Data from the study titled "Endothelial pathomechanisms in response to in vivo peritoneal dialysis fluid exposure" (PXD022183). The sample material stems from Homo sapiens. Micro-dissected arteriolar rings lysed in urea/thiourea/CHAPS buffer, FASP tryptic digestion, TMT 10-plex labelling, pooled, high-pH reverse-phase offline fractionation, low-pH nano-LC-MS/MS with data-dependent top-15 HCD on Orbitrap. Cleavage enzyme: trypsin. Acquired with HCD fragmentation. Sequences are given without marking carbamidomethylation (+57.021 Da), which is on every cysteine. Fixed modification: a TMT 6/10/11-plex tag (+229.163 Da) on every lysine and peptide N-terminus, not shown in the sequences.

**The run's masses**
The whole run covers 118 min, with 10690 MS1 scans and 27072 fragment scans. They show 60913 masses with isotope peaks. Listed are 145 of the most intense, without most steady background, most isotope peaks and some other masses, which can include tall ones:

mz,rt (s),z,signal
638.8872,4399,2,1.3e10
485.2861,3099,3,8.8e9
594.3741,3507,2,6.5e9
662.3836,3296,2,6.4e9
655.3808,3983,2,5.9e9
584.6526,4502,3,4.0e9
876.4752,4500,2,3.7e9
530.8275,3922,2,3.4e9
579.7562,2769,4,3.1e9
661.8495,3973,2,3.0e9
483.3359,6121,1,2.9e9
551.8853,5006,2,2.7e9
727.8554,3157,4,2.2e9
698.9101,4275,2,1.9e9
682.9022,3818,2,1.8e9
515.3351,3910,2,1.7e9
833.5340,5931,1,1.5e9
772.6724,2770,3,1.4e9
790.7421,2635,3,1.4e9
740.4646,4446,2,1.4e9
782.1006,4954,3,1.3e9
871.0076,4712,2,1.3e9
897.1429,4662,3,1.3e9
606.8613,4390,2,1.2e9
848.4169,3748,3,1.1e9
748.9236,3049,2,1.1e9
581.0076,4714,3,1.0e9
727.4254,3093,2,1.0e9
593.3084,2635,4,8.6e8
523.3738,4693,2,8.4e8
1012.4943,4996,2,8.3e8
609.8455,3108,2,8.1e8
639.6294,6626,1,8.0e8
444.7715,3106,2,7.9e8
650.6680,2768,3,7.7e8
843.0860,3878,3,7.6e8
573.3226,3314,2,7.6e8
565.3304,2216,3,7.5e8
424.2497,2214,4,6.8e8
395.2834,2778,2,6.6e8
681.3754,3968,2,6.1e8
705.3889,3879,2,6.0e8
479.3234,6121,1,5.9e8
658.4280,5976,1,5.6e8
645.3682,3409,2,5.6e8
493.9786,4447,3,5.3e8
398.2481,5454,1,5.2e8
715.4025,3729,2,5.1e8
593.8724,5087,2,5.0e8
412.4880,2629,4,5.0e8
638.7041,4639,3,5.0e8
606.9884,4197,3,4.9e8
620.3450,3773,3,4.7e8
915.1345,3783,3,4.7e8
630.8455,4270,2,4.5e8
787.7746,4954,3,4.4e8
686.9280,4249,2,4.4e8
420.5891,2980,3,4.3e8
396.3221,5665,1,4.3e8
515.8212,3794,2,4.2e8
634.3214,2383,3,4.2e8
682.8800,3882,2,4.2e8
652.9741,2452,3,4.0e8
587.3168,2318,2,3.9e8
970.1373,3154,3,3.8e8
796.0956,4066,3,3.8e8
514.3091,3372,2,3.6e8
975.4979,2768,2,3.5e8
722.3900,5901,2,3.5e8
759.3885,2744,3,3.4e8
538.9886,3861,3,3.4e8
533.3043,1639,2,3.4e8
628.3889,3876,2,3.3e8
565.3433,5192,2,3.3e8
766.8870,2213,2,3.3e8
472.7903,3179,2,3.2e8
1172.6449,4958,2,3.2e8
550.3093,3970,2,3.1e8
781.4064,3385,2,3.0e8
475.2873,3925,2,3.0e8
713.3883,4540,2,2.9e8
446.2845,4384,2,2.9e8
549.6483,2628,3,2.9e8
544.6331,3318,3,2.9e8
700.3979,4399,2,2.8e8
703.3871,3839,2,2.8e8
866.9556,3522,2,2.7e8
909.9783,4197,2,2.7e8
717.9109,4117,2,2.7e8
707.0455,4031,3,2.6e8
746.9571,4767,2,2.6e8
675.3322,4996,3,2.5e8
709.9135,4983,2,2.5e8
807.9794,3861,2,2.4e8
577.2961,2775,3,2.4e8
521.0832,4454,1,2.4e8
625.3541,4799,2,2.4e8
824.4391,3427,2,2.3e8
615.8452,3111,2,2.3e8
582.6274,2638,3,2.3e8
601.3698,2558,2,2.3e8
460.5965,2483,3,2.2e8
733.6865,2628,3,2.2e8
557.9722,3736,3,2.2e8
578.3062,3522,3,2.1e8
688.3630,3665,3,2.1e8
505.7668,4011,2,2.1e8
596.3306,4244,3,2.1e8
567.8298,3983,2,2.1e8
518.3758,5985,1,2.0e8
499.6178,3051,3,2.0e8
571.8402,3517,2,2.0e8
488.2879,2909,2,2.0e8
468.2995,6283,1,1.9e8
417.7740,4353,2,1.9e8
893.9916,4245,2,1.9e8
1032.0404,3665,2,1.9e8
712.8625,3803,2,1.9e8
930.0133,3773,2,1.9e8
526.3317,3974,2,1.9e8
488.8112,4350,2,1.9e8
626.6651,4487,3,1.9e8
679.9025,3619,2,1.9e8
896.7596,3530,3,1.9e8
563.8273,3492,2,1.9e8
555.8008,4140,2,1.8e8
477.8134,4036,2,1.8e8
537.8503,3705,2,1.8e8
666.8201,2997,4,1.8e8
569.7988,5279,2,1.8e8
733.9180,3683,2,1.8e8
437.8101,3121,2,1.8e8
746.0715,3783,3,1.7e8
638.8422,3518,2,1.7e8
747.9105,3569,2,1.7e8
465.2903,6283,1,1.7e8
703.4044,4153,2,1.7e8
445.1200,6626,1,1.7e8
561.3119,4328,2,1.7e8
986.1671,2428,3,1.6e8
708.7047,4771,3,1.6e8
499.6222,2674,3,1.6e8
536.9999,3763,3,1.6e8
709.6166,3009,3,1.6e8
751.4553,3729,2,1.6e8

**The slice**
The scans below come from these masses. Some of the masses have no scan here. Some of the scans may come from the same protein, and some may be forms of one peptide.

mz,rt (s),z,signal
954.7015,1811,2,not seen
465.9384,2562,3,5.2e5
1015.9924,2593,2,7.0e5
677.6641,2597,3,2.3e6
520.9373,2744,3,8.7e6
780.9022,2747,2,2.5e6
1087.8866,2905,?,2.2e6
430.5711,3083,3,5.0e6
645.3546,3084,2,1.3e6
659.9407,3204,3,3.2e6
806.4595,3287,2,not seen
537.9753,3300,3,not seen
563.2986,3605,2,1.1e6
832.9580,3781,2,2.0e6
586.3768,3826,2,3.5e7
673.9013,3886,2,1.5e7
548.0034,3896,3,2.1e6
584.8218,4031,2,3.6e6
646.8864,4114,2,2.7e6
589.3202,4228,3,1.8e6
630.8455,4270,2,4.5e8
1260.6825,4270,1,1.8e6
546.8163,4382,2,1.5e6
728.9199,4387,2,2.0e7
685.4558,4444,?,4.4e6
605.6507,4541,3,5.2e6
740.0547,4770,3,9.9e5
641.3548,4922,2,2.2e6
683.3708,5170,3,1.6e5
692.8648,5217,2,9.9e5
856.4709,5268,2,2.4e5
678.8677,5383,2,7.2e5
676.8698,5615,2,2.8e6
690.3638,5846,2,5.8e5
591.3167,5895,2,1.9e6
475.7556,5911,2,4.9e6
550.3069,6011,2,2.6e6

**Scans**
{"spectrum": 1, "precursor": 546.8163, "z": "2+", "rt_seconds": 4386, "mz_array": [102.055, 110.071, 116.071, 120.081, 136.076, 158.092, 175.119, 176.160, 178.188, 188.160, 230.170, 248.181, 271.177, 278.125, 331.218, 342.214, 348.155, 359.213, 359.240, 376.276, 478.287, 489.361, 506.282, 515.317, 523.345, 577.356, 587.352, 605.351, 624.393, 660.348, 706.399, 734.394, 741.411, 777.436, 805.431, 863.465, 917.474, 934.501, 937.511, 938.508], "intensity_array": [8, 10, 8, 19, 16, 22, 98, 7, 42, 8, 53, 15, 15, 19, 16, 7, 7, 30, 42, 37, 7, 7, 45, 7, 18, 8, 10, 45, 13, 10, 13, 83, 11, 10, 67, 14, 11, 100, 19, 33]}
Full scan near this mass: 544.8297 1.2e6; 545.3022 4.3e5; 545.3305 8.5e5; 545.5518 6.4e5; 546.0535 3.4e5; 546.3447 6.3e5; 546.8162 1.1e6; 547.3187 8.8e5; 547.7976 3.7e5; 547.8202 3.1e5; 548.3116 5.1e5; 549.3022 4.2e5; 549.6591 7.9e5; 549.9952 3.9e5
Peak assignments:
mz,ion
102.055,immonium E
120.081,immonium F
158.092,y1-NH3
175.119,y1
230.170,cleaved tag
271.177,y2-NH3
331.218,a1
342.214,y3-NH3
359.213,b1
359.240,y3
478.287,a2
506.282,b2
577.356,a3
587.352,y5
605.351,b3
706.399,a4
734.394,b4
777.436,a5
805.431,b5
Best candidate: EFVEALR [0.99]
From: Interferon-induced helicase C domain-containing protein 1 (IFIH1, Q9BYX4)

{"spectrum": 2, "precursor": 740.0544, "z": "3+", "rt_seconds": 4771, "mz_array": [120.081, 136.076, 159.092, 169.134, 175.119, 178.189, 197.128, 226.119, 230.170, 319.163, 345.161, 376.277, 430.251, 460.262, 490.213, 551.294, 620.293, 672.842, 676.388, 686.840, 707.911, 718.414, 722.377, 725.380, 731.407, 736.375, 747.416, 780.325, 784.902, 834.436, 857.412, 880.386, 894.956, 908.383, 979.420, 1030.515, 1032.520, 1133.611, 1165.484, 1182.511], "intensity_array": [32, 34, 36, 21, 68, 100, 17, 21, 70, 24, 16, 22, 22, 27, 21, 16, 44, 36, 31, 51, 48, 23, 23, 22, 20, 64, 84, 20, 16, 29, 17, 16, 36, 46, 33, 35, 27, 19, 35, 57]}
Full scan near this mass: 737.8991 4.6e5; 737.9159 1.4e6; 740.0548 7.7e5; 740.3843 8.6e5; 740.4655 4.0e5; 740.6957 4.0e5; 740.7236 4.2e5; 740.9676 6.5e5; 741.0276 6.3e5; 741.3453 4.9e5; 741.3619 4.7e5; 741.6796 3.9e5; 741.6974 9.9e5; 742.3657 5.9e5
Peak assignments:
mz,ion
120.081,immonium F
159.092,immonium W
175.119,y1
230.170,cleaved tag
430.251,b2
551.294,y4
686.840,b10++
736.375,b11++
747.416,y6
784.902,b12++
834.436,b13++
894.956,y15++
1133.611,y9
Best candidate: AEGPSREETWVPVFTQR [0.90]
From: Annexin A9 (ANXA9, O76027)

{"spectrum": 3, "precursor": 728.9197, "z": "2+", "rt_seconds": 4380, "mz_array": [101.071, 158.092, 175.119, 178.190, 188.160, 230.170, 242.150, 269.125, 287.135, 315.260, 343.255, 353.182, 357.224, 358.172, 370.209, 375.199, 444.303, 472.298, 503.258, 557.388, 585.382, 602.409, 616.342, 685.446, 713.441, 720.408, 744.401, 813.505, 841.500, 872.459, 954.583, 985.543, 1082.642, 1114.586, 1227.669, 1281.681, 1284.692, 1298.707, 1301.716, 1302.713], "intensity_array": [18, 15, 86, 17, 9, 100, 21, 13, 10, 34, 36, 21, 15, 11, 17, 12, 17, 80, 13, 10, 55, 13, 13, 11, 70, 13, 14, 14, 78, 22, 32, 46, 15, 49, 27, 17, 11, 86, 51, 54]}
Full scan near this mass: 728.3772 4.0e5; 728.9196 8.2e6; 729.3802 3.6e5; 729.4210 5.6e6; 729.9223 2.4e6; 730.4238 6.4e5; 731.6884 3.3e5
Peak assignments:
mz,ion
101.071,immonium Q
158.092,y1-NH3
175.119,y1
230.170,cleaved tag
242.150,int LQ
287.135,y2-NH3
315.260,a1
343.255,b1
358.172,y3-NH3
370.209,int LQQ
375.199,y3
444.303,a2
472.298,b2
503.258,y4
557.388,a3
585.382,b3
616.342,y5
685.446,a4
713.441,b4
720.408,precursor-NH3++
744.401,y6
813.505,a5
841.500,b5
872.459,y7
954.583,b6
985.543,y8
1082.642,b7
1114.586,y9
Best candidate: LELQQLQAER [0.99]
From: Nestin (NES, P48681)

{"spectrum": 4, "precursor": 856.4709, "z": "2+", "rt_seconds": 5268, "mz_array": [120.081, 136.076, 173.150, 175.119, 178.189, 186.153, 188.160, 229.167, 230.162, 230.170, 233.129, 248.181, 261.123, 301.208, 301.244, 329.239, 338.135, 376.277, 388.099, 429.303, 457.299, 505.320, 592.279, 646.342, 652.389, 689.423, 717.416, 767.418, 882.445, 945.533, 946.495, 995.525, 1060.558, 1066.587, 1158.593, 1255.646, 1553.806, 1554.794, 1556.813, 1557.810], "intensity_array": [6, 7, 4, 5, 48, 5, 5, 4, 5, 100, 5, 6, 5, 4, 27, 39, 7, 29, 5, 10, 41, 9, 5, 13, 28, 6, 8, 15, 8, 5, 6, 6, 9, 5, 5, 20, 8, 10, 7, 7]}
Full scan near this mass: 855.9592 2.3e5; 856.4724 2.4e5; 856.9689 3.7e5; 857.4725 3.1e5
Peak assignments:
mz,ion
120.081,immonium F
136.076,immonium Y
230.170,cleaved tag
233.129,int PY-CO
261.123,int PY
301.244,a1
329.239,b1
376.277,y1
429.303,a2
457.299,b2
505.320,y2
652.389,y3
689.423,a4
717.416,b4
767.418,y4
882.445,y5
945.533,b6
995.525,y6
1060.558,b7
1158.593,y7
1255.646,y8
Best candidate: VQPYLDDFQ[Deamidated]K [0.99]
From: Apolipoprotein A-I (APOA1, P02647)

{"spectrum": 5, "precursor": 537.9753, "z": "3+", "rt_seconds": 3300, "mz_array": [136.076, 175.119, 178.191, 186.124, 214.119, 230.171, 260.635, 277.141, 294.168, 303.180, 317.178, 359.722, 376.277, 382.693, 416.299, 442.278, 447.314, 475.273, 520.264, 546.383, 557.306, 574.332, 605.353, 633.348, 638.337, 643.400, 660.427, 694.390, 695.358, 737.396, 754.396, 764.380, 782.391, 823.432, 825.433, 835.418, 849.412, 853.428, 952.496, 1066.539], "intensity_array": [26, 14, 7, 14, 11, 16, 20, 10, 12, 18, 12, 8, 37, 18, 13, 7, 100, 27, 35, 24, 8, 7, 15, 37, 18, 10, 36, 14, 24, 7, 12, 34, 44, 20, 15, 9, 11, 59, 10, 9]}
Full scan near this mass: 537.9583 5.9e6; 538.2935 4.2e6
Peak assignments:
mz,ion
136.076,immonium Y
186.124,int VN-CO
214.119,int VN
230.171,cleaved tag
376.277,y1
447.314,y2
475.273,b3
546.383,y3
638.337,b4
643.400,y4-NH3
660.427,y4
695.358,b5
754.396,a6
764.380,b6-H2O
782.391,b6
825.433,a7
835.418,b7-H2O
853.428,b7
952.496,b8
1066.539,b9
Best candidate: STGYGSAVNVAK [0.99]
From: All-trans-retinol dehydrogenase [NAD(+)] ADH1B (ADH1B, P00325) (or a close relative)

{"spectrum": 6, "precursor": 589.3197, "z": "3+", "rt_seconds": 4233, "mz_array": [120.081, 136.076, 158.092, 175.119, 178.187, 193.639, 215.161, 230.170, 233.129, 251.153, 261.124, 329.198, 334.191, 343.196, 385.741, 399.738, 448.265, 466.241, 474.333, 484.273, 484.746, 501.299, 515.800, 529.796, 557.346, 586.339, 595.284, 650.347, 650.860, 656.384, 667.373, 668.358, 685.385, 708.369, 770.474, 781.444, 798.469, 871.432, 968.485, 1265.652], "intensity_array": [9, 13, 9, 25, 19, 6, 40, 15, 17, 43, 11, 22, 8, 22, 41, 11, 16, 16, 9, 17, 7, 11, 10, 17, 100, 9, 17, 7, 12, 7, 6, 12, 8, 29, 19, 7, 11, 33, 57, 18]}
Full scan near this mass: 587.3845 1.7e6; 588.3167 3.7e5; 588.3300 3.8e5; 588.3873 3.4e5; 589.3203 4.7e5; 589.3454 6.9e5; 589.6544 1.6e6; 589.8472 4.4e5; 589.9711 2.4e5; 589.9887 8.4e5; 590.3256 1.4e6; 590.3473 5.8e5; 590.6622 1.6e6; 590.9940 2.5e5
Peak assignments:
mz,ion
136.076,immonium Y
158.092,y1-NH3
175.119,y1
193.639,b1++
230.170,cleaved tag
233.129,int PY-CO
251.153,b2++
261.124,int PY
334.191,b4-H2O++
343.196,b4++
399.738,b5++
448.265,b6++
466.241,y3
484.273,b2-NH3
484.746,y7++
501.299,b2
529.796,b7++
586.339,b8++
595.284,y4
650.860,b9++
667.373,b4-H2O
668.358,b4-NH3
685.385,b4
708.369,y5
770.474,a5
781.444,b5-NH3
798.469,b5
871.432,y6
968.485,y7
1265.652,y10
Best candidate: RDPSLPYLEQYR [0.99]
From: TBC1 domain family member 9B (TBC1D9B, Q66K14)

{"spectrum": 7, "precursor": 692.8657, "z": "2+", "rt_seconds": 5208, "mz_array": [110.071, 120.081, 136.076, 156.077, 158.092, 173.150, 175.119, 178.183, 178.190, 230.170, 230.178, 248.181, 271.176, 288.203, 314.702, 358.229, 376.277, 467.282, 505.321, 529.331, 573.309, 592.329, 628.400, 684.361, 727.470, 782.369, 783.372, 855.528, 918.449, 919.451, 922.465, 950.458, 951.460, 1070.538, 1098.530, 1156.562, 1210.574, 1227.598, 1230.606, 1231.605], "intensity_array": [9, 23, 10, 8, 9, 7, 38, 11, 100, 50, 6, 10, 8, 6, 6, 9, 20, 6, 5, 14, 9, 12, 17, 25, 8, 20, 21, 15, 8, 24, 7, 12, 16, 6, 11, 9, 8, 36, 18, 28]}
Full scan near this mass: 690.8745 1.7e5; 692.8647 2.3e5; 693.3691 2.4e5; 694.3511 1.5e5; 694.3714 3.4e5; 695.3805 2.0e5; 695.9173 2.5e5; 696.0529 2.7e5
Peak assignments:
mz,ion
120.081,immonium F
136.076,immonium Y
158.092,y1-NH3
175.119,y1
230.170,cleaved tag
271.176,y2-NH3
288.203,y2
782.369,b5
918.449,y8-NH3
922.465,a7
950.458,b7
1098.530,y9
Best candidate: GYW[Dioxidation]GGPAFLR [0.85]
From: Sulfide:quinone oxidoreductase, mitochondrial (SQOR, Q9Y6N5)

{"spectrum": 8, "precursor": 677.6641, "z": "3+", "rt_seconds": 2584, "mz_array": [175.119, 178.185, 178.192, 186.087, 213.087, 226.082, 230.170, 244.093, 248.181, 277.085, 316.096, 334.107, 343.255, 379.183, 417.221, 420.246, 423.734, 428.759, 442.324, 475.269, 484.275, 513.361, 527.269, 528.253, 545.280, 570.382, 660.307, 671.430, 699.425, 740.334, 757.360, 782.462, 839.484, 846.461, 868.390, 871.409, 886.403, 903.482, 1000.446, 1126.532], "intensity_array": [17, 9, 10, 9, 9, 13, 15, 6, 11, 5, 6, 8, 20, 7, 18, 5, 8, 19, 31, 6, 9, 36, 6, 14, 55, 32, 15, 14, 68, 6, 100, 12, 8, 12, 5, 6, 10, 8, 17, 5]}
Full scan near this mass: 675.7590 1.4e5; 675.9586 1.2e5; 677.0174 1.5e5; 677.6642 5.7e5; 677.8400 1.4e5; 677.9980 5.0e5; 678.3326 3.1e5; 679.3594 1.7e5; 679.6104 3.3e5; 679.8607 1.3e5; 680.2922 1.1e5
Peak assignments:
mz,ion
175.119,y1
186.087,int GQ
213.087,int PD
226.082,int NE-H2O
230.170,cleaved tag
244.093,int NE
277.085,int EM[Oxidation]
316.096,int GEM[Oxidation]-H2O
334.107,int GEM[Oxidation]
343.255,b1
379.183,y7++
417.221,y4
442.324,b2
513.361,b3
528.253,y5-NH3
545.280,y5
570.382,b4
660.307,y6
671.430,a5
699.425,b5
740.334,y7-NH3
757.360,y7
782.462,b6-CH4SO
839.484,b7-CH4SO
846.461,b6
868.390,y8-H2O
886.403,y8
903.482,b7
1000.446,y9
Best candidate: LVAGEM[Oxidation]GQNEPDQGGQR [0.99]
From: 3-hydroxyacyl-CoA dehydrogenase type-2 (HSD17B10, Q99714)

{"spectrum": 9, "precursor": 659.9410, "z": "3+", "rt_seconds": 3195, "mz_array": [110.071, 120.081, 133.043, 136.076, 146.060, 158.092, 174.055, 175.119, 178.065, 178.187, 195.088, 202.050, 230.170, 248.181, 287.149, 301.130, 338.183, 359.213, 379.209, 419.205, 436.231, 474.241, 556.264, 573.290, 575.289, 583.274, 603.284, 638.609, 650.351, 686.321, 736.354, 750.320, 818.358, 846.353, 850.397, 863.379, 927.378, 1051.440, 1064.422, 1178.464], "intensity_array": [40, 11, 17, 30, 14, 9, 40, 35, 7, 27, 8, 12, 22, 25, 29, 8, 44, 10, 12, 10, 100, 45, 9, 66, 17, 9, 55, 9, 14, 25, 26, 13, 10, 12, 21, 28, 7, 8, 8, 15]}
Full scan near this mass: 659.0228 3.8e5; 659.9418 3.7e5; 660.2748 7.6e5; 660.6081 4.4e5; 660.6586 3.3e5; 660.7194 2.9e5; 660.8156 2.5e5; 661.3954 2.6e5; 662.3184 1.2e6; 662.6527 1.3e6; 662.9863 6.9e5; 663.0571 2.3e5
Peak assignments:
mz,ion
110.071,immonium H
120.081,immonium F
133.043,immonium C(cam)
136.076,immonium Y
158.092,y1-NH3
175.119,y1
195.088,int HG
230.170,cleaved tag
287.149,y5++
301.130,int YH
359.213,b1
379.209,y3
419.205,y4-NH3
436.231,y4
474.241,b2
556.264,y5-NH3
573.290,y5
575.289,a3
603.284,b3
638.609,precursor-CH4SO+++
686.321,b4-CH4SO
736.354,y6
750.320,b4
846.353,b5-CH4SO
850.397,y7
1051.440,y8-NH3
1064.422,b6-CH4SO
1178.464,b7-CH4SO
Best candidate: EDEM[Oxidation]CW[Dioxidation]NYHGGFR [0.90]
From: EGF-containing fibulin-like extracellular matrix protein 1 (EFEMP1, Q12805)

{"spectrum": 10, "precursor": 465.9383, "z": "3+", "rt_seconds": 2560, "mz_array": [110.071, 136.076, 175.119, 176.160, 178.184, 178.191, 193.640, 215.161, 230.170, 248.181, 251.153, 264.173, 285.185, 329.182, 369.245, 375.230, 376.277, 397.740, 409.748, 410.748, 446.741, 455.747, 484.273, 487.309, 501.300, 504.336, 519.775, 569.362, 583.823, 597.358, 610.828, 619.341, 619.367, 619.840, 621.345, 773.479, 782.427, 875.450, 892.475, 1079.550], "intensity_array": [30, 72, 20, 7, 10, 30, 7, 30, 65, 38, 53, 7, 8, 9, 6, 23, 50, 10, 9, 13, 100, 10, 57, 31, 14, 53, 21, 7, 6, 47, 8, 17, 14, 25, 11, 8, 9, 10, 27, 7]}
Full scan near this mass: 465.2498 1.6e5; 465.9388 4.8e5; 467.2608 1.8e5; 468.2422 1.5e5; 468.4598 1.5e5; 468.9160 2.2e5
Peak assignments:
mz,ion
136.076,immonium Y
193.640,b1++
230.170,cleaved tag
251.153,b2++
376.277,y1
446.741,b5++
484.273,b2-NH3
487.309,y2-NH3
501.300,b2
504.336,y2
597.358,b3-NH3
619.367,y3
782.427,y4
875.450,b5-NH3
892.475,b5
Best candidate: RDIYDQK [0.99]
From: Calponin-3 (CNN3, Q15417)

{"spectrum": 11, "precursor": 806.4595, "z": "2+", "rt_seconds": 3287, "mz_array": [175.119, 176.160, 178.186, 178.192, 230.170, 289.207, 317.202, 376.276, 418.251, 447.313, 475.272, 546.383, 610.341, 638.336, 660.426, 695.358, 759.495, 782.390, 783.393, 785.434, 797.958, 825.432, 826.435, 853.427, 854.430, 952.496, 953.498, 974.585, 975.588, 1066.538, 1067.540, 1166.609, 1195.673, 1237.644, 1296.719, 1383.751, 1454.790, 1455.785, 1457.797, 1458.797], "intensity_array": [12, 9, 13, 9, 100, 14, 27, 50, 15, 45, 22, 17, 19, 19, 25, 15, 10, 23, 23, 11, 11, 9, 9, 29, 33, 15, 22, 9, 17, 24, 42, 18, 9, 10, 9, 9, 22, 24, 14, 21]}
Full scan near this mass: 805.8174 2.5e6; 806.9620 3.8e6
Same neutral mass as scan 5, at another charge and at about the same time. Shared peaks include scan 5's b6, b7, b8, b9, y1, y2, y3 and y4.
Peak assignments:
mz,ion
230.170,cleaved tag
289.207,a1
317.202,b1
376.276,y1
418.251,b2
447.313,y2
475.272,b3
546.383,y3
610.341,a4
638.336,b4
660.426,y4
695.358,b5
759.495,y5
782.390,b6
783.393,b6 13C
825.432,a7
826.435,a7 13C
853.427,b7
952.496,b8
974.585,y8
1066.538,b9
Best candidate: STGYGSAVNVAK [0.99]
From: All-trans-retinol dehydrogenase [NAD(+)] ADH1B (ADH1B, P00325) (or a close relative)

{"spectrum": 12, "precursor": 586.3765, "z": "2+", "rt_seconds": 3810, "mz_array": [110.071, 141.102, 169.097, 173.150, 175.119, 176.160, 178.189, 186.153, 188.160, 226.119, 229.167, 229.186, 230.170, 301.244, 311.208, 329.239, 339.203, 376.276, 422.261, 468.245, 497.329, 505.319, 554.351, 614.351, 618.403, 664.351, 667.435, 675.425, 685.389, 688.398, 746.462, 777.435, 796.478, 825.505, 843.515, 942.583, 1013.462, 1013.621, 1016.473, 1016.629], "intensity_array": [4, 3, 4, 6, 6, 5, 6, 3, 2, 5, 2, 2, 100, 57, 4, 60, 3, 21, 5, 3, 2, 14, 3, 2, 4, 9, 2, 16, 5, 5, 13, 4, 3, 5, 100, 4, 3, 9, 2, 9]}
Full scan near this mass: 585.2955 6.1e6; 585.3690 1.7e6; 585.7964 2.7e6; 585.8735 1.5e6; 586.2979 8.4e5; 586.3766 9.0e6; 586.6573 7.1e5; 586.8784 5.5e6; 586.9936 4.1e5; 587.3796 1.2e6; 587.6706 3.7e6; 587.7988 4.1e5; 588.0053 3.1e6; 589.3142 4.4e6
Peak assignments:
mz,ion
141.102,int PA-CO
169.097,int PA
226.119,int PAG
230.170,cleaved tag
301.244,a1
329.239,b1
339.203,int PAGL
376.276,y1
422.261,y6++
468.245,int PAGLE
497.329,b3
505.319,y2
554.351,b4
618.403,y3
667.435,b5
675.425,y4
746.462,y5
796.478,b6
825.505,y6-H2O
843.515,y6
Best candidate: VPAGLEK [0.99]
From: D-dopachrome decarboxylase (DDT, P30046) (or a close relative)

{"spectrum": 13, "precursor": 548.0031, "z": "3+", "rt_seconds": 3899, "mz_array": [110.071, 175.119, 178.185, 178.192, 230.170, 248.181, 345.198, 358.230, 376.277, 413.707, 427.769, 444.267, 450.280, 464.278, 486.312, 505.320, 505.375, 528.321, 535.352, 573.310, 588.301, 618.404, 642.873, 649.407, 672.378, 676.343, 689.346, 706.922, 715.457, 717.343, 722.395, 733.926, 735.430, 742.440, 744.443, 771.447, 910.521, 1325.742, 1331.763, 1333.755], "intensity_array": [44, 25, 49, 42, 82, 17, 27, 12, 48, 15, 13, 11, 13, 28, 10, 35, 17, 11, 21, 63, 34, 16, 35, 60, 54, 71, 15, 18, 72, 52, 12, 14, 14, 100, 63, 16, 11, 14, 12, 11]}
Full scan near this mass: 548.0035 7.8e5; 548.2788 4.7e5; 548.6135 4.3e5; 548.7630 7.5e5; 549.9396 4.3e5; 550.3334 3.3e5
Peak assignments:
mz,ion
230.170,cleaved tag
345.198,b1
358.230,y4++
376.277,y1
427.769,y5-NH3++
444.267,b2
464.278,b6++
505.320,y2
535.352,y7++
573.310,b3
618.404,y3
649.407,y9++
672.378,b4
715.457,y4
771.447,b5
910.521,b6-NH3
Best candidate: DVEVVRPLEK [0.99]
From: Nestin (NES, P48681)

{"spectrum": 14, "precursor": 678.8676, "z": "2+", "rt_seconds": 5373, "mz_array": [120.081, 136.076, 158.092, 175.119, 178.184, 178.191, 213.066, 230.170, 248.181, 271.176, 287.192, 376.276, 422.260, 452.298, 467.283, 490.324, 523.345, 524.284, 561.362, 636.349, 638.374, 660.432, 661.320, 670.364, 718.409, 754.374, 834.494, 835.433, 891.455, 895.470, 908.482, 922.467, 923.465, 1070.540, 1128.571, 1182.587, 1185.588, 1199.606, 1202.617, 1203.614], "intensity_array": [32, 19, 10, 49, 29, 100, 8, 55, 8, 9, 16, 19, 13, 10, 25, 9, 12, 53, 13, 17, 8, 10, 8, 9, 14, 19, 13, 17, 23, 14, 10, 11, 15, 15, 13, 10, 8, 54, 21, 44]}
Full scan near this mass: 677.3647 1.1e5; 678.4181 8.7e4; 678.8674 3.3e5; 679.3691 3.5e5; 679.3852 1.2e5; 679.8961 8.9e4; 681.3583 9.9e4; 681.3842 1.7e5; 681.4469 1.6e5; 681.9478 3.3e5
Peak assignments:
mz,ion
120.081,immonium F
136.076,immonium Y
158.092,y1-NH3
175.119,y1
230.170,cleaved tag
271.176,y2-NH3
287.192,b1
422.260,a2
754.374,b5
922.467,b7
1070.540,y9
Best candidate: GYW[Trp->Kynurenin]GGPAFLR [0.35]
From: Sulfide:quinone oxidoreductase, mitochondrial (SQOR, Q9Y6N5), if the peptide is right

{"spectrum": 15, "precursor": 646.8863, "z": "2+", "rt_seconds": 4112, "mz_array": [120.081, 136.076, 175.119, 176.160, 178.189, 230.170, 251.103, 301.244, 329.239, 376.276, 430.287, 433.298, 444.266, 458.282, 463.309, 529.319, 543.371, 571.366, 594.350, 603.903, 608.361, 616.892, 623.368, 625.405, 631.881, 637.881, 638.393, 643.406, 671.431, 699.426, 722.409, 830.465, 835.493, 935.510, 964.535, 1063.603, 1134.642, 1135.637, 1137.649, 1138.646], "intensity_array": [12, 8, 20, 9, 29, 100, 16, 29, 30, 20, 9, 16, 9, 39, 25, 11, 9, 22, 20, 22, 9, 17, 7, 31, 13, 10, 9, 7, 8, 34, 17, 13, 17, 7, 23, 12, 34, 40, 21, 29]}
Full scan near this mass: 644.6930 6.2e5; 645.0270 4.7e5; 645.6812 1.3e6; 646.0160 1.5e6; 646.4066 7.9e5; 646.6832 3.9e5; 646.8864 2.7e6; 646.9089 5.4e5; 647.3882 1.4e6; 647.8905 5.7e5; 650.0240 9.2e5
Peak assignments:
mz,ion
230.170,cleaved tag
301.244,a1
329.239,b1
376.276,y1
430.287,a2
458.282,b2
463.309,y2
543.371,a3
571.366,b3
594.350,y3
637.881,precursor-H2O++
671.431,a4
699.426,b4
722.409,y4
830.465,b5
835.493,y5
964.535,y6
Best candidate: VELQMSK [0.99]
From: Plexin domain-containing protein 2 (PLXDC2, Q6UX71)

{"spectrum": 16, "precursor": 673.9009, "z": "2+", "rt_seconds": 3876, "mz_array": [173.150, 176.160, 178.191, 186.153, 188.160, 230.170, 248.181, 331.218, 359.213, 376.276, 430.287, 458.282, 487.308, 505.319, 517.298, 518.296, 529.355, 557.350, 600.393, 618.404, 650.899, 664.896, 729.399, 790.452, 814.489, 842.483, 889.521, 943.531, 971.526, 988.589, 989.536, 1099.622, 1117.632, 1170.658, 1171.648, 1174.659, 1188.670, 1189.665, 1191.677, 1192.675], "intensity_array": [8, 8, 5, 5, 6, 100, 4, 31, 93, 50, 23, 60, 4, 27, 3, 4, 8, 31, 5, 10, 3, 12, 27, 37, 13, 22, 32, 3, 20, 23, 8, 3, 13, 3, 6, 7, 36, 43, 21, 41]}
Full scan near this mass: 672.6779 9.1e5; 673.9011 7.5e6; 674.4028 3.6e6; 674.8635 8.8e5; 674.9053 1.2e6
Peak assignments:
mz,ion
230.170,cleaved tag
331.218,a1
359.213,b1
376.276,y1
430.287,a2
458.282,b2
487.308,y2-H2O
505.319,y2
529.355,a3
557.350,b3
600.393,y3-H2O
618.404,y3
664.896,precursor-H2O++
729.399,b5
790.452,y5
814.489,a6
842.483,b6
889.521,y6
943.531,a7
971.526,b7
988.589,y7
Best candidate: EVVDGLEK [0.99]
From: Catechol O-methyltransferase (COMT, P21964)

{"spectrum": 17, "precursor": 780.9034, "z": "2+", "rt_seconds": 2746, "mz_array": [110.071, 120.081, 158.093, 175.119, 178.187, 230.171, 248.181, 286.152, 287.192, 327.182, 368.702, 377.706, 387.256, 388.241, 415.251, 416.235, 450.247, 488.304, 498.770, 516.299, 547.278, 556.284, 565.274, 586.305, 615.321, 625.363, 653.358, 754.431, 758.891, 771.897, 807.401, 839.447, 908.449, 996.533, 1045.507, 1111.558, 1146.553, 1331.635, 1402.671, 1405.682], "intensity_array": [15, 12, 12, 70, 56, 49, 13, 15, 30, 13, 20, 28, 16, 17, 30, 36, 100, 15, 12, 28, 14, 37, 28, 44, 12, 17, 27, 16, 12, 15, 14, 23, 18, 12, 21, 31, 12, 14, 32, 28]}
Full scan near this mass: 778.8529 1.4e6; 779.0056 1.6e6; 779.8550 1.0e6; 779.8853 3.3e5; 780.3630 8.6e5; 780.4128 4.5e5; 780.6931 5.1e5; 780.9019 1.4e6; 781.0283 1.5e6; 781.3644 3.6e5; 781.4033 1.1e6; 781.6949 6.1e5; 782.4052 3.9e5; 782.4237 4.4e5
Peak assignments:
mz,ion
110.071,immonium H
120.081,immonium F
158.093,y1-NH3
175.119,y1
230.171,cleaved tag
286.152,y2-NH3
287.192,b1
368.702,b5-H2O++
377.706,b5++
387.256,a2
415.251,b2
450.247,y3
488.304,a3
498.770,b7++
516.299,b3
547.278,b8-H2O++
556.284,b8++
565.274,y4
625.363,a4
653.358,b4
771.897,precursor-H2O++
807.401,y6
908.449,y7
996.533,b7
1045.507,y8
1111.558,b8
1146.553,y9
Best candidate: GQTHTLEDFQR [0.99]
From: 3-hydroxyacyl-CoA dehydrogenase type-2 (HSD17B10, Q99714)

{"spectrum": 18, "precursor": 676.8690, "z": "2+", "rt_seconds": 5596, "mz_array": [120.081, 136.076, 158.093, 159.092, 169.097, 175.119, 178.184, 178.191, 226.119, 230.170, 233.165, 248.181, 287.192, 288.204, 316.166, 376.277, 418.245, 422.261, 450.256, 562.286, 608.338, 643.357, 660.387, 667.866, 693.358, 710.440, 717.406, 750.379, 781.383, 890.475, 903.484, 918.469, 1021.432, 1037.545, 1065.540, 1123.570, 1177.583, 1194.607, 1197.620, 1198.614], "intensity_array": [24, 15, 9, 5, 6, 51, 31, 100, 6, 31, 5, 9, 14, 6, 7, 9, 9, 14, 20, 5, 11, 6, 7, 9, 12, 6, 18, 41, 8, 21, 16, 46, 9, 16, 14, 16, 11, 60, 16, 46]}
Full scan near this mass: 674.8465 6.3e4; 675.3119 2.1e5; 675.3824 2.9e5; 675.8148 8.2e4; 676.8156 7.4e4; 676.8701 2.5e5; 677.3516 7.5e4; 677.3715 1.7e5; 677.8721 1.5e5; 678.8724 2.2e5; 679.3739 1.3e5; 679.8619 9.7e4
Relative to scan 7, this peptide measures about 31.99 Da lighter. Shared peaks include that scan's y1 and y2. Shifted by that mass: scan 7's b5 to 750.379, b7 to 918.469.
Peak assignments:
mz,ion
120.081,immonium F
136.076,immonium Y
158.093,y1-NH3
159.092,immonium W
169.097,int PA
175.119,y1
226.119,int GPA
230.170,cleaved tag
287.192,b1
288.204,y2
316.166,int PAF
418.245,y3-NH3
422.261,a2
450.256,b2
608.338,a3
643.357,y6-NH3
660.387,y6
667.866,precursor-H2O++
693.358,b4
717.406,y7
750.379,b5
890.475,a7
903.484,y8
918.469,b7
1037.545,a8
1065.540,b8
Best candidate: GYWGGPAFLR [0.99]
From: Sulfide:quinone oxidoreductase, mitochondrial (SQOR, Q9Y6N5)

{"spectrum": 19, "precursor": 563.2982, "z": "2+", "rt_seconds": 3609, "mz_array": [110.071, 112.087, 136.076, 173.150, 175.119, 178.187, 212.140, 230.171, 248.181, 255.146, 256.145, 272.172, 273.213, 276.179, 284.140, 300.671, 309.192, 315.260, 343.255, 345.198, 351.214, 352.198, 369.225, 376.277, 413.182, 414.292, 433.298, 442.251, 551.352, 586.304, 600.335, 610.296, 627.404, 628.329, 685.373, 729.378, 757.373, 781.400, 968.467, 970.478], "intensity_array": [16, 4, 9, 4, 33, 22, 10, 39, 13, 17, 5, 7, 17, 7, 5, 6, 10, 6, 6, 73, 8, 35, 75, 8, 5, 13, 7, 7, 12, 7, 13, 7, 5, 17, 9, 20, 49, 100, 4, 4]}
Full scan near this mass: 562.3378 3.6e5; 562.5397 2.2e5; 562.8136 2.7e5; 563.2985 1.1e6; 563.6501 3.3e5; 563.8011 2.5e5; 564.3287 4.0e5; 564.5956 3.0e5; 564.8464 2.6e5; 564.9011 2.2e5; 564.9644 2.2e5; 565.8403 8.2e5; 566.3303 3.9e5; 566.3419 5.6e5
Peak assignments:
mz,ion
112.087,immonium R-NH3
175.119,y1
230.171,cleaved tag
255.146,y2-NH3
256.145,int PW-CO
272.172,y2
284.140,int PW
345.198,b1
351.214,y3-H2O
352.198,y3-NH3
369.225,y3
413.182,int PWE
442.251,b2
600.335,a3
628.329,b3
729.378,a4
757.373,b4
781.400,y6
Best candidate: DPWEPPR [0.99]
From: Nestin (NES, P48681)

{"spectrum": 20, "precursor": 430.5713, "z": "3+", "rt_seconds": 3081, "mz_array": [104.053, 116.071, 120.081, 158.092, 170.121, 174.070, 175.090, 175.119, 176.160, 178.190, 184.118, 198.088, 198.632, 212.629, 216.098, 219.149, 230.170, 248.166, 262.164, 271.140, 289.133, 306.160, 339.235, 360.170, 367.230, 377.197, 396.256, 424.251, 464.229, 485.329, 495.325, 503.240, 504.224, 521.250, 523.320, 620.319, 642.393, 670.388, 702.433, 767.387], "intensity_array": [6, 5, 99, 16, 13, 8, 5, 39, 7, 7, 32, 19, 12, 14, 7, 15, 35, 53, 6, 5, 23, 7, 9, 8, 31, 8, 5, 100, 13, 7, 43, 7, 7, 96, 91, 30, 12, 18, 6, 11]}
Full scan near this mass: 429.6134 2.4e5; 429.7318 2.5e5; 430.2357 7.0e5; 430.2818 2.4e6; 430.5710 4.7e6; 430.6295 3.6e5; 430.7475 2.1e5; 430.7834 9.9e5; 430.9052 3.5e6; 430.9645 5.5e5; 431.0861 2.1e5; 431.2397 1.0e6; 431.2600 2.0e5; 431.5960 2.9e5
Peak assignments:
mz,ion
104.053,immonium M
120.081,immonium F
158.092,y1-NH3
175.119,y1
184.118,b1++
198.088,int GSA-H2O
212.629,b2++
216.098,int GSA
230.170,cleaved tag
262.164,b3++
289.133,y2-NH3
306.160,y2
339.235,a1
360.170,y3-NH3
367.230,b1
377.197,y3
396.256,a2
424.251,b2
464.229,y4
495.325,a3
503.240,y5-H2O
504.224,y5-NH3
521.250,y5
523.320,b3
620.319,y6
642.393,a4
670.388,b4
767.387,y7
Best candidate: HGVFVGSAMR [0.99]
From: Phosphoenolpyruvate carboxykinase [GTP], mitochondrial (PCK2, Q16822)

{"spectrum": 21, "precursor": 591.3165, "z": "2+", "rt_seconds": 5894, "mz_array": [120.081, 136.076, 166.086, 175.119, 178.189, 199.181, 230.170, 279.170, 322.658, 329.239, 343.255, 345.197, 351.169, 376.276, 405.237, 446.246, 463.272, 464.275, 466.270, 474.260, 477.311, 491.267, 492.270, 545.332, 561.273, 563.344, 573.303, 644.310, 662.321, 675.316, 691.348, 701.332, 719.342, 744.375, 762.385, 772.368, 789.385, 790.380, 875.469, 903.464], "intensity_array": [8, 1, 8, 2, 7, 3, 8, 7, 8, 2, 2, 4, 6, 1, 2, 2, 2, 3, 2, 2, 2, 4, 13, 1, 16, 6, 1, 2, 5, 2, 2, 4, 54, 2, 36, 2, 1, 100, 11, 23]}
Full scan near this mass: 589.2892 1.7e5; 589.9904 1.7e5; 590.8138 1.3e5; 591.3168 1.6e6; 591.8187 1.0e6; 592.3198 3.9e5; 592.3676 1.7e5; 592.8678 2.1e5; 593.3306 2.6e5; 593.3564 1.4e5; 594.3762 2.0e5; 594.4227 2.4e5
Peak assignments:
mz,ion
120.081,immonium F
166.086,y1
230.170,cleaved tag
279.170,y2
345.197,b1
446.246,b2
561.273,b3
644.310,b4-H2O
662.321,b4
691.348,a5
701.332,b5-H2O
719.342,b5
762.385,a6
772.368,b6-H2O
790.380,b6
875.469,a7
903.464,b7
Best candidate: DTDTGALLF [0.99]
From: Pigment epithelium-derived factor (SERPINF1, P36955)

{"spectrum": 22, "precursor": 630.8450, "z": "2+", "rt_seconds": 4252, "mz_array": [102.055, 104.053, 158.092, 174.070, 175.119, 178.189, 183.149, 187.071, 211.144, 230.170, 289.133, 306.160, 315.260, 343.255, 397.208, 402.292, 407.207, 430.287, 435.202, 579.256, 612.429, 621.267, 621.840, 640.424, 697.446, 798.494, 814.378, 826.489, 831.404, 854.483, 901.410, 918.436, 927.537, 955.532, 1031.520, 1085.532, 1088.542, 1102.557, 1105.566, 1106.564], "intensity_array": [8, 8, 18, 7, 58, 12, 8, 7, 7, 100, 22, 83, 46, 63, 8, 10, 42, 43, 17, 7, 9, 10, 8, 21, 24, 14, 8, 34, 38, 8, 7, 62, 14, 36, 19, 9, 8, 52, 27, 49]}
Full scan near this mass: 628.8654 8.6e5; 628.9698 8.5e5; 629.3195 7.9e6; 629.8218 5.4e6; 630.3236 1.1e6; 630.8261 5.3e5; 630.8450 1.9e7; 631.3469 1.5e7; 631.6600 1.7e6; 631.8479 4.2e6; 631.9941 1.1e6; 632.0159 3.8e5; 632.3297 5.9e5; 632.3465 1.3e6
Peak assignments:
mz,ion
102.055,immonium E
104.053,immonium M
158.092,y1-NH3
175.119,y1
183.149,int PL-CO
187.071,int GE
211.144,int PL
230.170,cleaved tag
289.133,y2-NH3
306.160,y2
315.260,a1
343.255,b1
397.208,int PLGE
402.292,a2
430.287,b2
435.202,y3
612.429,a4
621.267,y5
621.840,precursor-H2O++
640.424,b4
697.446,b5
798.494,a6
814.378,y7-NH3
826.489,b6
831.404,y7
901.410,y8-NH3
918.436,y8
927.537,a7
955.532,b7
Best candidate: LSPLGEEMR [0.99]
From: Apolipoprotein A-I (APOA1, P02647)

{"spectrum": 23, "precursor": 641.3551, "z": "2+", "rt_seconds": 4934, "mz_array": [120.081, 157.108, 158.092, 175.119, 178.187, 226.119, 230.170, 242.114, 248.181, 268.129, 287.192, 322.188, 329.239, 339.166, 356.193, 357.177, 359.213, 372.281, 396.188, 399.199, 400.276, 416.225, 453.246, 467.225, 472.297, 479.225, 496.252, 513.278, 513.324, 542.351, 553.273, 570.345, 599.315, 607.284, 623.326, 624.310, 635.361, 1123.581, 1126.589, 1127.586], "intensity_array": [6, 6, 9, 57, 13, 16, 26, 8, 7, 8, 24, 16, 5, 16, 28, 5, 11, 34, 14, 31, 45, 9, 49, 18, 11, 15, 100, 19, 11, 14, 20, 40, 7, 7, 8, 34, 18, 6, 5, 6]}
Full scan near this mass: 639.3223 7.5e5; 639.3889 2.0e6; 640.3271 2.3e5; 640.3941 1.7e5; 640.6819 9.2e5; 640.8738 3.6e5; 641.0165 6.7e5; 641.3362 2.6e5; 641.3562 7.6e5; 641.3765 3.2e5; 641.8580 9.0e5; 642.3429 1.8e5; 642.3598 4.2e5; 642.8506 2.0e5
Peak assignments:
mz,ion
120.081,immonium F
157.108,y1-H2O
158.092,y1-NH3
175.119,y1
230.170,cleaved tag
322.188,y2
359.213,b1
453.246,y7-H2O++
472.297,b2
635.361,b3
Best candidate: ELYPVEFR [0.99]
From: Sigma intracellular receptor 2 (TMEM97, Q5BJF2)

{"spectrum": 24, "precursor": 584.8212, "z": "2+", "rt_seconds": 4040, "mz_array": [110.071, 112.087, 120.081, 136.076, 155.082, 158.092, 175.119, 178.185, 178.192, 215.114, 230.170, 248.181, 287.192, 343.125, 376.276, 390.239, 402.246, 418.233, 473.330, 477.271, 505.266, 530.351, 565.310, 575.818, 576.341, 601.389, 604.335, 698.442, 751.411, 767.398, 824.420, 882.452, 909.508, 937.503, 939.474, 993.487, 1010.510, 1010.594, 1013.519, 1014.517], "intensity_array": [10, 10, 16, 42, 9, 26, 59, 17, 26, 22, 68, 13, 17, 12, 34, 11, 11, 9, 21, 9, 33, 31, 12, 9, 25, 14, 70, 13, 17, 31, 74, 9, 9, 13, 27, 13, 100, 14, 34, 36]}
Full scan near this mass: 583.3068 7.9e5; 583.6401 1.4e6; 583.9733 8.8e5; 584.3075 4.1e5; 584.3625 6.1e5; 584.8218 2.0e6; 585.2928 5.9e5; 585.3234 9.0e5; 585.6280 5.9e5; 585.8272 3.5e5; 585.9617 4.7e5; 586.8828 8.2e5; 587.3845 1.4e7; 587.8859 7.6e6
Peak assignments:
mz,ion
112.087,immonium R-NH3
136.076,immonium Y
158.092,y1-NH3
175.119,y1
215.114,y2-NH3
230.170,cleaved tag
287.192,b1
390.239,a2
402.246,y4
418.233,b2
477.271,a3
505.266,b3
565.310,y5
575.818,precursor-H2O++
576.341,a4
604.335,b4
751.411,y7
767.398,b5
824.420,b6
882.452,y8
909.508,a7
937.503,b7
Best candidate: GMSVYGLGR [0.99]
From: Calponin-3 (CNN3, Q15417)

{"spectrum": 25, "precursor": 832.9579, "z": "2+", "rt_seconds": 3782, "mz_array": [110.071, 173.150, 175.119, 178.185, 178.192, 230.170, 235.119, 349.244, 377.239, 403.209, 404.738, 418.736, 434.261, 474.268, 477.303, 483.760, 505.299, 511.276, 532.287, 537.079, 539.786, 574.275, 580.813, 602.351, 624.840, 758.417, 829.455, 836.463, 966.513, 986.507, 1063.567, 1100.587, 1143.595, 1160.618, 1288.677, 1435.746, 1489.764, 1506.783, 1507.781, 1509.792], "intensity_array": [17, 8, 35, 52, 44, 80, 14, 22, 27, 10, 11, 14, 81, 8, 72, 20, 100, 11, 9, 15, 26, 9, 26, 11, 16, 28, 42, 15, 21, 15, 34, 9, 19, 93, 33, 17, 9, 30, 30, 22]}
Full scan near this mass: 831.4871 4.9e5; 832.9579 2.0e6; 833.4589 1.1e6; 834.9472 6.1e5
Peak assignments:
mz,ion
110.071,immonium H
175.119,y1
230.170,cleaved tag
235.119,int PH
349.244,a1
377.239,b1
403.209,int APPH
434.261,b2
474.268,y4
477.303,a3
483.760,y10++
505.299,b3
511.276,b9++
532.287,y11++
539.786,b10++
580.813,y12++
602.351,b4
624.840,b12++
758.417,y8
829.455,y9
836.463,b6
966.513,y10
1063.567,y11
1143.595,y12-NH3
1160.618,y12
1288.677,y14
Best candidate: FGAPPHAGGGIGLER [0.99]
From: Aspartate--tRNA ligase, cytoplasmic (DARS1, P14868)

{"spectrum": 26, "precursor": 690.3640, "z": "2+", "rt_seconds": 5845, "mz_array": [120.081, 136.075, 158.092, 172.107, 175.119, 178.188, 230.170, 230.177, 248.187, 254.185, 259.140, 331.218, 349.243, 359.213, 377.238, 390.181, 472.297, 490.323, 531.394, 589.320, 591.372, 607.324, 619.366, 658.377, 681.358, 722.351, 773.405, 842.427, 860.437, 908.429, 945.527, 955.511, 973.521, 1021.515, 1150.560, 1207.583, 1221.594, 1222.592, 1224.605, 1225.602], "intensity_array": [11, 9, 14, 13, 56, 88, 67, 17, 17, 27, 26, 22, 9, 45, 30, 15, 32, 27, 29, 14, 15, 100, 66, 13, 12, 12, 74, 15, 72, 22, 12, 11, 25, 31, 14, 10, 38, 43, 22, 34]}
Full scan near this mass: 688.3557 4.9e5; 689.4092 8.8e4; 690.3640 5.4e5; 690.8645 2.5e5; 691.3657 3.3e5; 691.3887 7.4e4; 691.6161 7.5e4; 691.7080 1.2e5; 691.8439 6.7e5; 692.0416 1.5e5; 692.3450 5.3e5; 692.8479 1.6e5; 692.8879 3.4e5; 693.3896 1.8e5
Peak assignments:
mz,ion
158.092,y1-NH3
175.119,y1
230.170,cleaved tag
259.140,y2-NH3
331.218,a1
359.213,b1
390.181,y3-NH3
472.297,b2
607.324,y5
658.377,b3
681.358,precursor-H2O++
722.351,y6
773.405,b4
842.427,b5-H2O
860.437,b5
908.429,y7
945.527,a6
955.511,b6-H2O
973.521,b6
1021.515,y8
Best candidate: ELWDSIMTR [0.99]
From: Spliceosome associated factor 3, U4/U6 recycling protein (SART3, Q15020)

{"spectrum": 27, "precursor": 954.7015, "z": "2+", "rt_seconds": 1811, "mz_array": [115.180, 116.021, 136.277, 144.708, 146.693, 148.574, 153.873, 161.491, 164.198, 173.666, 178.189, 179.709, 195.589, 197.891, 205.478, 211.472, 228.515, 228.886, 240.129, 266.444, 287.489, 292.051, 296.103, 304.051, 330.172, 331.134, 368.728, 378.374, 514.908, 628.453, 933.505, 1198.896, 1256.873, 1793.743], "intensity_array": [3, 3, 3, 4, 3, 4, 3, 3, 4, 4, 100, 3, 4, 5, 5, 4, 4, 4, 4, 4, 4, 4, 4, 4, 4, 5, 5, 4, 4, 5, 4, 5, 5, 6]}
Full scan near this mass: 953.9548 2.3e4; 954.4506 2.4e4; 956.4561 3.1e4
Peak assignments: none made
Best candidate: unknown

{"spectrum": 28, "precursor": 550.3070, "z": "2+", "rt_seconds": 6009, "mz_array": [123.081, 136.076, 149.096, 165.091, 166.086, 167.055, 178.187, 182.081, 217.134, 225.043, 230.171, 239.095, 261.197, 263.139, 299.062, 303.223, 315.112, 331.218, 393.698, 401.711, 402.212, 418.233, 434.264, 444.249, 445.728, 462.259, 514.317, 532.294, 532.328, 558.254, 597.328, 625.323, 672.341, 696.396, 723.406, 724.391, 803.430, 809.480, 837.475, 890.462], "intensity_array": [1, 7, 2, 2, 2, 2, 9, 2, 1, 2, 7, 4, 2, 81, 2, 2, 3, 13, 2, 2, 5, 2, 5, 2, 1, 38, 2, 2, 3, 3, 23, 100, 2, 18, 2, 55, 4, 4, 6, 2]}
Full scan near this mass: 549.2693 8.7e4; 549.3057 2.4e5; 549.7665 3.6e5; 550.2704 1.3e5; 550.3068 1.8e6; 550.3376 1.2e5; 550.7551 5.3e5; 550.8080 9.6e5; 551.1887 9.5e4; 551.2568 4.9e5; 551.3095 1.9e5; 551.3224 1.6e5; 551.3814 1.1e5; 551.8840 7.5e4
Peak assignments:
mz,ion
136.076,immonium Y
166.086,y1
230.171,cleaved tag
263.139,y2
303.223,a1
331.218,b1
434.264,a2
444.249,b2-H2O
462.259,b2
597.328,a3
625.323,b3
696.396,a4
724.391,b4
809.480,a5
837.475,b5
Best candidate: TMYVLPF [0.70] or TMYVIPF [0.25]
From: Phosphoenolpyruvate carboxykinase [GTP], mitochondrial (PCK2, Q16822) (or a close relative)

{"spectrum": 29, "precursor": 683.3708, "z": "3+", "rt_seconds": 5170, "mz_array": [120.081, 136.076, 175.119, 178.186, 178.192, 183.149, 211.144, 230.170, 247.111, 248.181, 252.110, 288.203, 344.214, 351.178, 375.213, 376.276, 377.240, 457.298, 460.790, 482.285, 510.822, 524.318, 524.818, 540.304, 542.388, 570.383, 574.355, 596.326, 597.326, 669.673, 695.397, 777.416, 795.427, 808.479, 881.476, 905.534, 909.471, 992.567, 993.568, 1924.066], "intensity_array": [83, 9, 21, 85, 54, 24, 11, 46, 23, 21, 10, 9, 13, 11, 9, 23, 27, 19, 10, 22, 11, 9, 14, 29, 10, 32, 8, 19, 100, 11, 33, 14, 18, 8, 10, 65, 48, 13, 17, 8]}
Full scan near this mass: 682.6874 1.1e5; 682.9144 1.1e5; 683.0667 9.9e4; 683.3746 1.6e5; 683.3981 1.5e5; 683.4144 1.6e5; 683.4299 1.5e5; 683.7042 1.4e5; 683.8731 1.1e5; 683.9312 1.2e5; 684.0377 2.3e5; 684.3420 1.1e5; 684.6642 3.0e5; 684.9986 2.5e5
Peak assignments:
mz,ion
120.081,immonium F
136.076,immonium Y
175.119,y1
183.149,int PI-CO
211.144,int PI
230.170,cleaved tag
252.110,int NH
351.178,int VNH
377.240,b1
482.285,y4
540.304,b2
596.326,y5
597.326,b3
695.397,y6
777.416,b5-H2O
795.427,b5
808.479,y7
881.476,a6
905.534,y8
909.471,b6
992.567,y9
Best candidate: FYGPTNFSPIVNHVAR [0.99]
From: Copine-2 (CPNE2, Q96FN4)

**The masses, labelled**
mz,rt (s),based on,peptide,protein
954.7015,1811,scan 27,unlabelled,-
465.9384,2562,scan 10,RDIYDQK,CNN3
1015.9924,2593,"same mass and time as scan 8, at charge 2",LVAGEM[Oxidation]GQNEPDQGGQR,HSD17B10
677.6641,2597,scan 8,LVAGEM[Oxidation]GQNEPDQGGQR,HSD17B10
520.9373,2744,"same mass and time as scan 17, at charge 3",GQTHTLEDFQR,HSD17B10
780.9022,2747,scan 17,GQTHTLEDFQR,HSD17B10
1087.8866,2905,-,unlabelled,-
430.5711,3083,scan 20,HGVFVGSAMR,PCK2
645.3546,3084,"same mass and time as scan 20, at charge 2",HGVFVGSAMR,PCK2
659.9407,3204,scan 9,EDEM[Oxidation]CW[Dioxidation]NYHGGFR,EFEMP1
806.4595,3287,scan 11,STGYGSAVNVAK,ADH1B (or a close relative)
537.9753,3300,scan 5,STGYGSAVNVAK,ADH1B (or a close relative)
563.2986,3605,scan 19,DPWEPPR,NES
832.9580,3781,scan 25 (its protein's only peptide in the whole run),FGAPPHAGGGIGLER,DARS1 (rests on one peptide)
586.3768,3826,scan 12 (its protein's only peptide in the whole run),VPAGLEK,DDT (or a close relative) (rests on one peptide)
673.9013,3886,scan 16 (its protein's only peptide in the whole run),EVVDGLEK,COMT (rests on one peptide)
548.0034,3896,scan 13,DVEVVRPLEK,NES
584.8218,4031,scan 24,GMSVYGLGR,CNN3
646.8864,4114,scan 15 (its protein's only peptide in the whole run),VELQMSK,PLXDC2 (rests on one peptide)
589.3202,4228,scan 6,RDPSLPYLEQYR,TBC1D9B
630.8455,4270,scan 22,LSPLGEEMR,APOA1
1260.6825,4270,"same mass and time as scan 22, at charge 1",LSPLGEEMR,APOA1
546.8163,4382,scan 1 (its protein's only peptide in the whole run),EFVEALR,IFIH1 (rests on one peptide)
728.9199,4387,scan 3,LELQQLQAER,NES
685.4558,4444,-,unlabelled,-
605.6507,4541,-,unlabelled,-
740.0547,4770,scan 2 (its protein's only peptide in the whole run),AEGPSREETWVPVFTQR,ANXA9 (rests on one peptide)
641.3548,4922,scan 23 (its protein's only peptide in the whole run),ELYPVEFR,TMEM97 (rests on one peptide)
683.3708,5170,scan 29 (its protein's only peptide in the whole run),FYGPTNFSPIVNHVAR,CPNE2 (rests on one peptide)
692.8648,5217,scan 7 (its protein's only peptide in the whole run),GYW[Dioxidation]GGPAFLR,SQOR (rests on one peptide)
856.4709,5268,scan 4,VQPYLDDFQ[Deamidated]K,APOA1
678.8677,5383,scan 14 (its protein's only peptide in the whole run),GYW[Trp->Kynurenin]GGPAFLR (only a guess),"SQOR, if the peptide is right (rests on one peptide)"
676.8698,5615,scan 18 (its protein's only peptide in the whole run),GYWGGPAFLR,SQOR (rests on one peptide)
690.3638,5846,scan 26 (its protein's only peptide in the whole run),ELWDSIMTR,SART3 (rests on one peptide)
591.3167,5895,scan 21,DTDTGALLF,SERPINF1
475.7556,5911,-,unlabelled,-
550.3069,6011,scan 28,TMYVLPF (I or L uncertain),PCK2 (or a close relative)

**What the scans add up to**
- Scans 3, 13 and 19: 3 peptides of Nestin (NES, P48681). These scans cover residues 223-232, 599-608 and 1163-1169 of its 1621 residues.
- Scans 4 and 22: 2 peptides of Apolipoprotein A-I (APOA1, P02647). These scans cover residues 121-130 and 165-173 of its 267 residues.
- Scans 8 and 17: 2 peptides of 3-hydroxyacyl-CoA dehydrogenase type-2 (HSD17B10, Q99714). These scans cover residues 106-116 and 131-147 of its 261 residues.
- Scans 10 and 24: 2 peptides of Calponin-3 (CNN3, Q15417). These scans cover residues 226-232 and 257-265 of its 329 residues.
- Scans 20 and 28: 2 peptides of Phosphoenolpyruvate carboxykinase [GTP], mitochondrial (PCK2, Q16822). These scans cover residues 156-162 and 470-479 of its 640 residues. 1 of the peptides could also come from a close relative.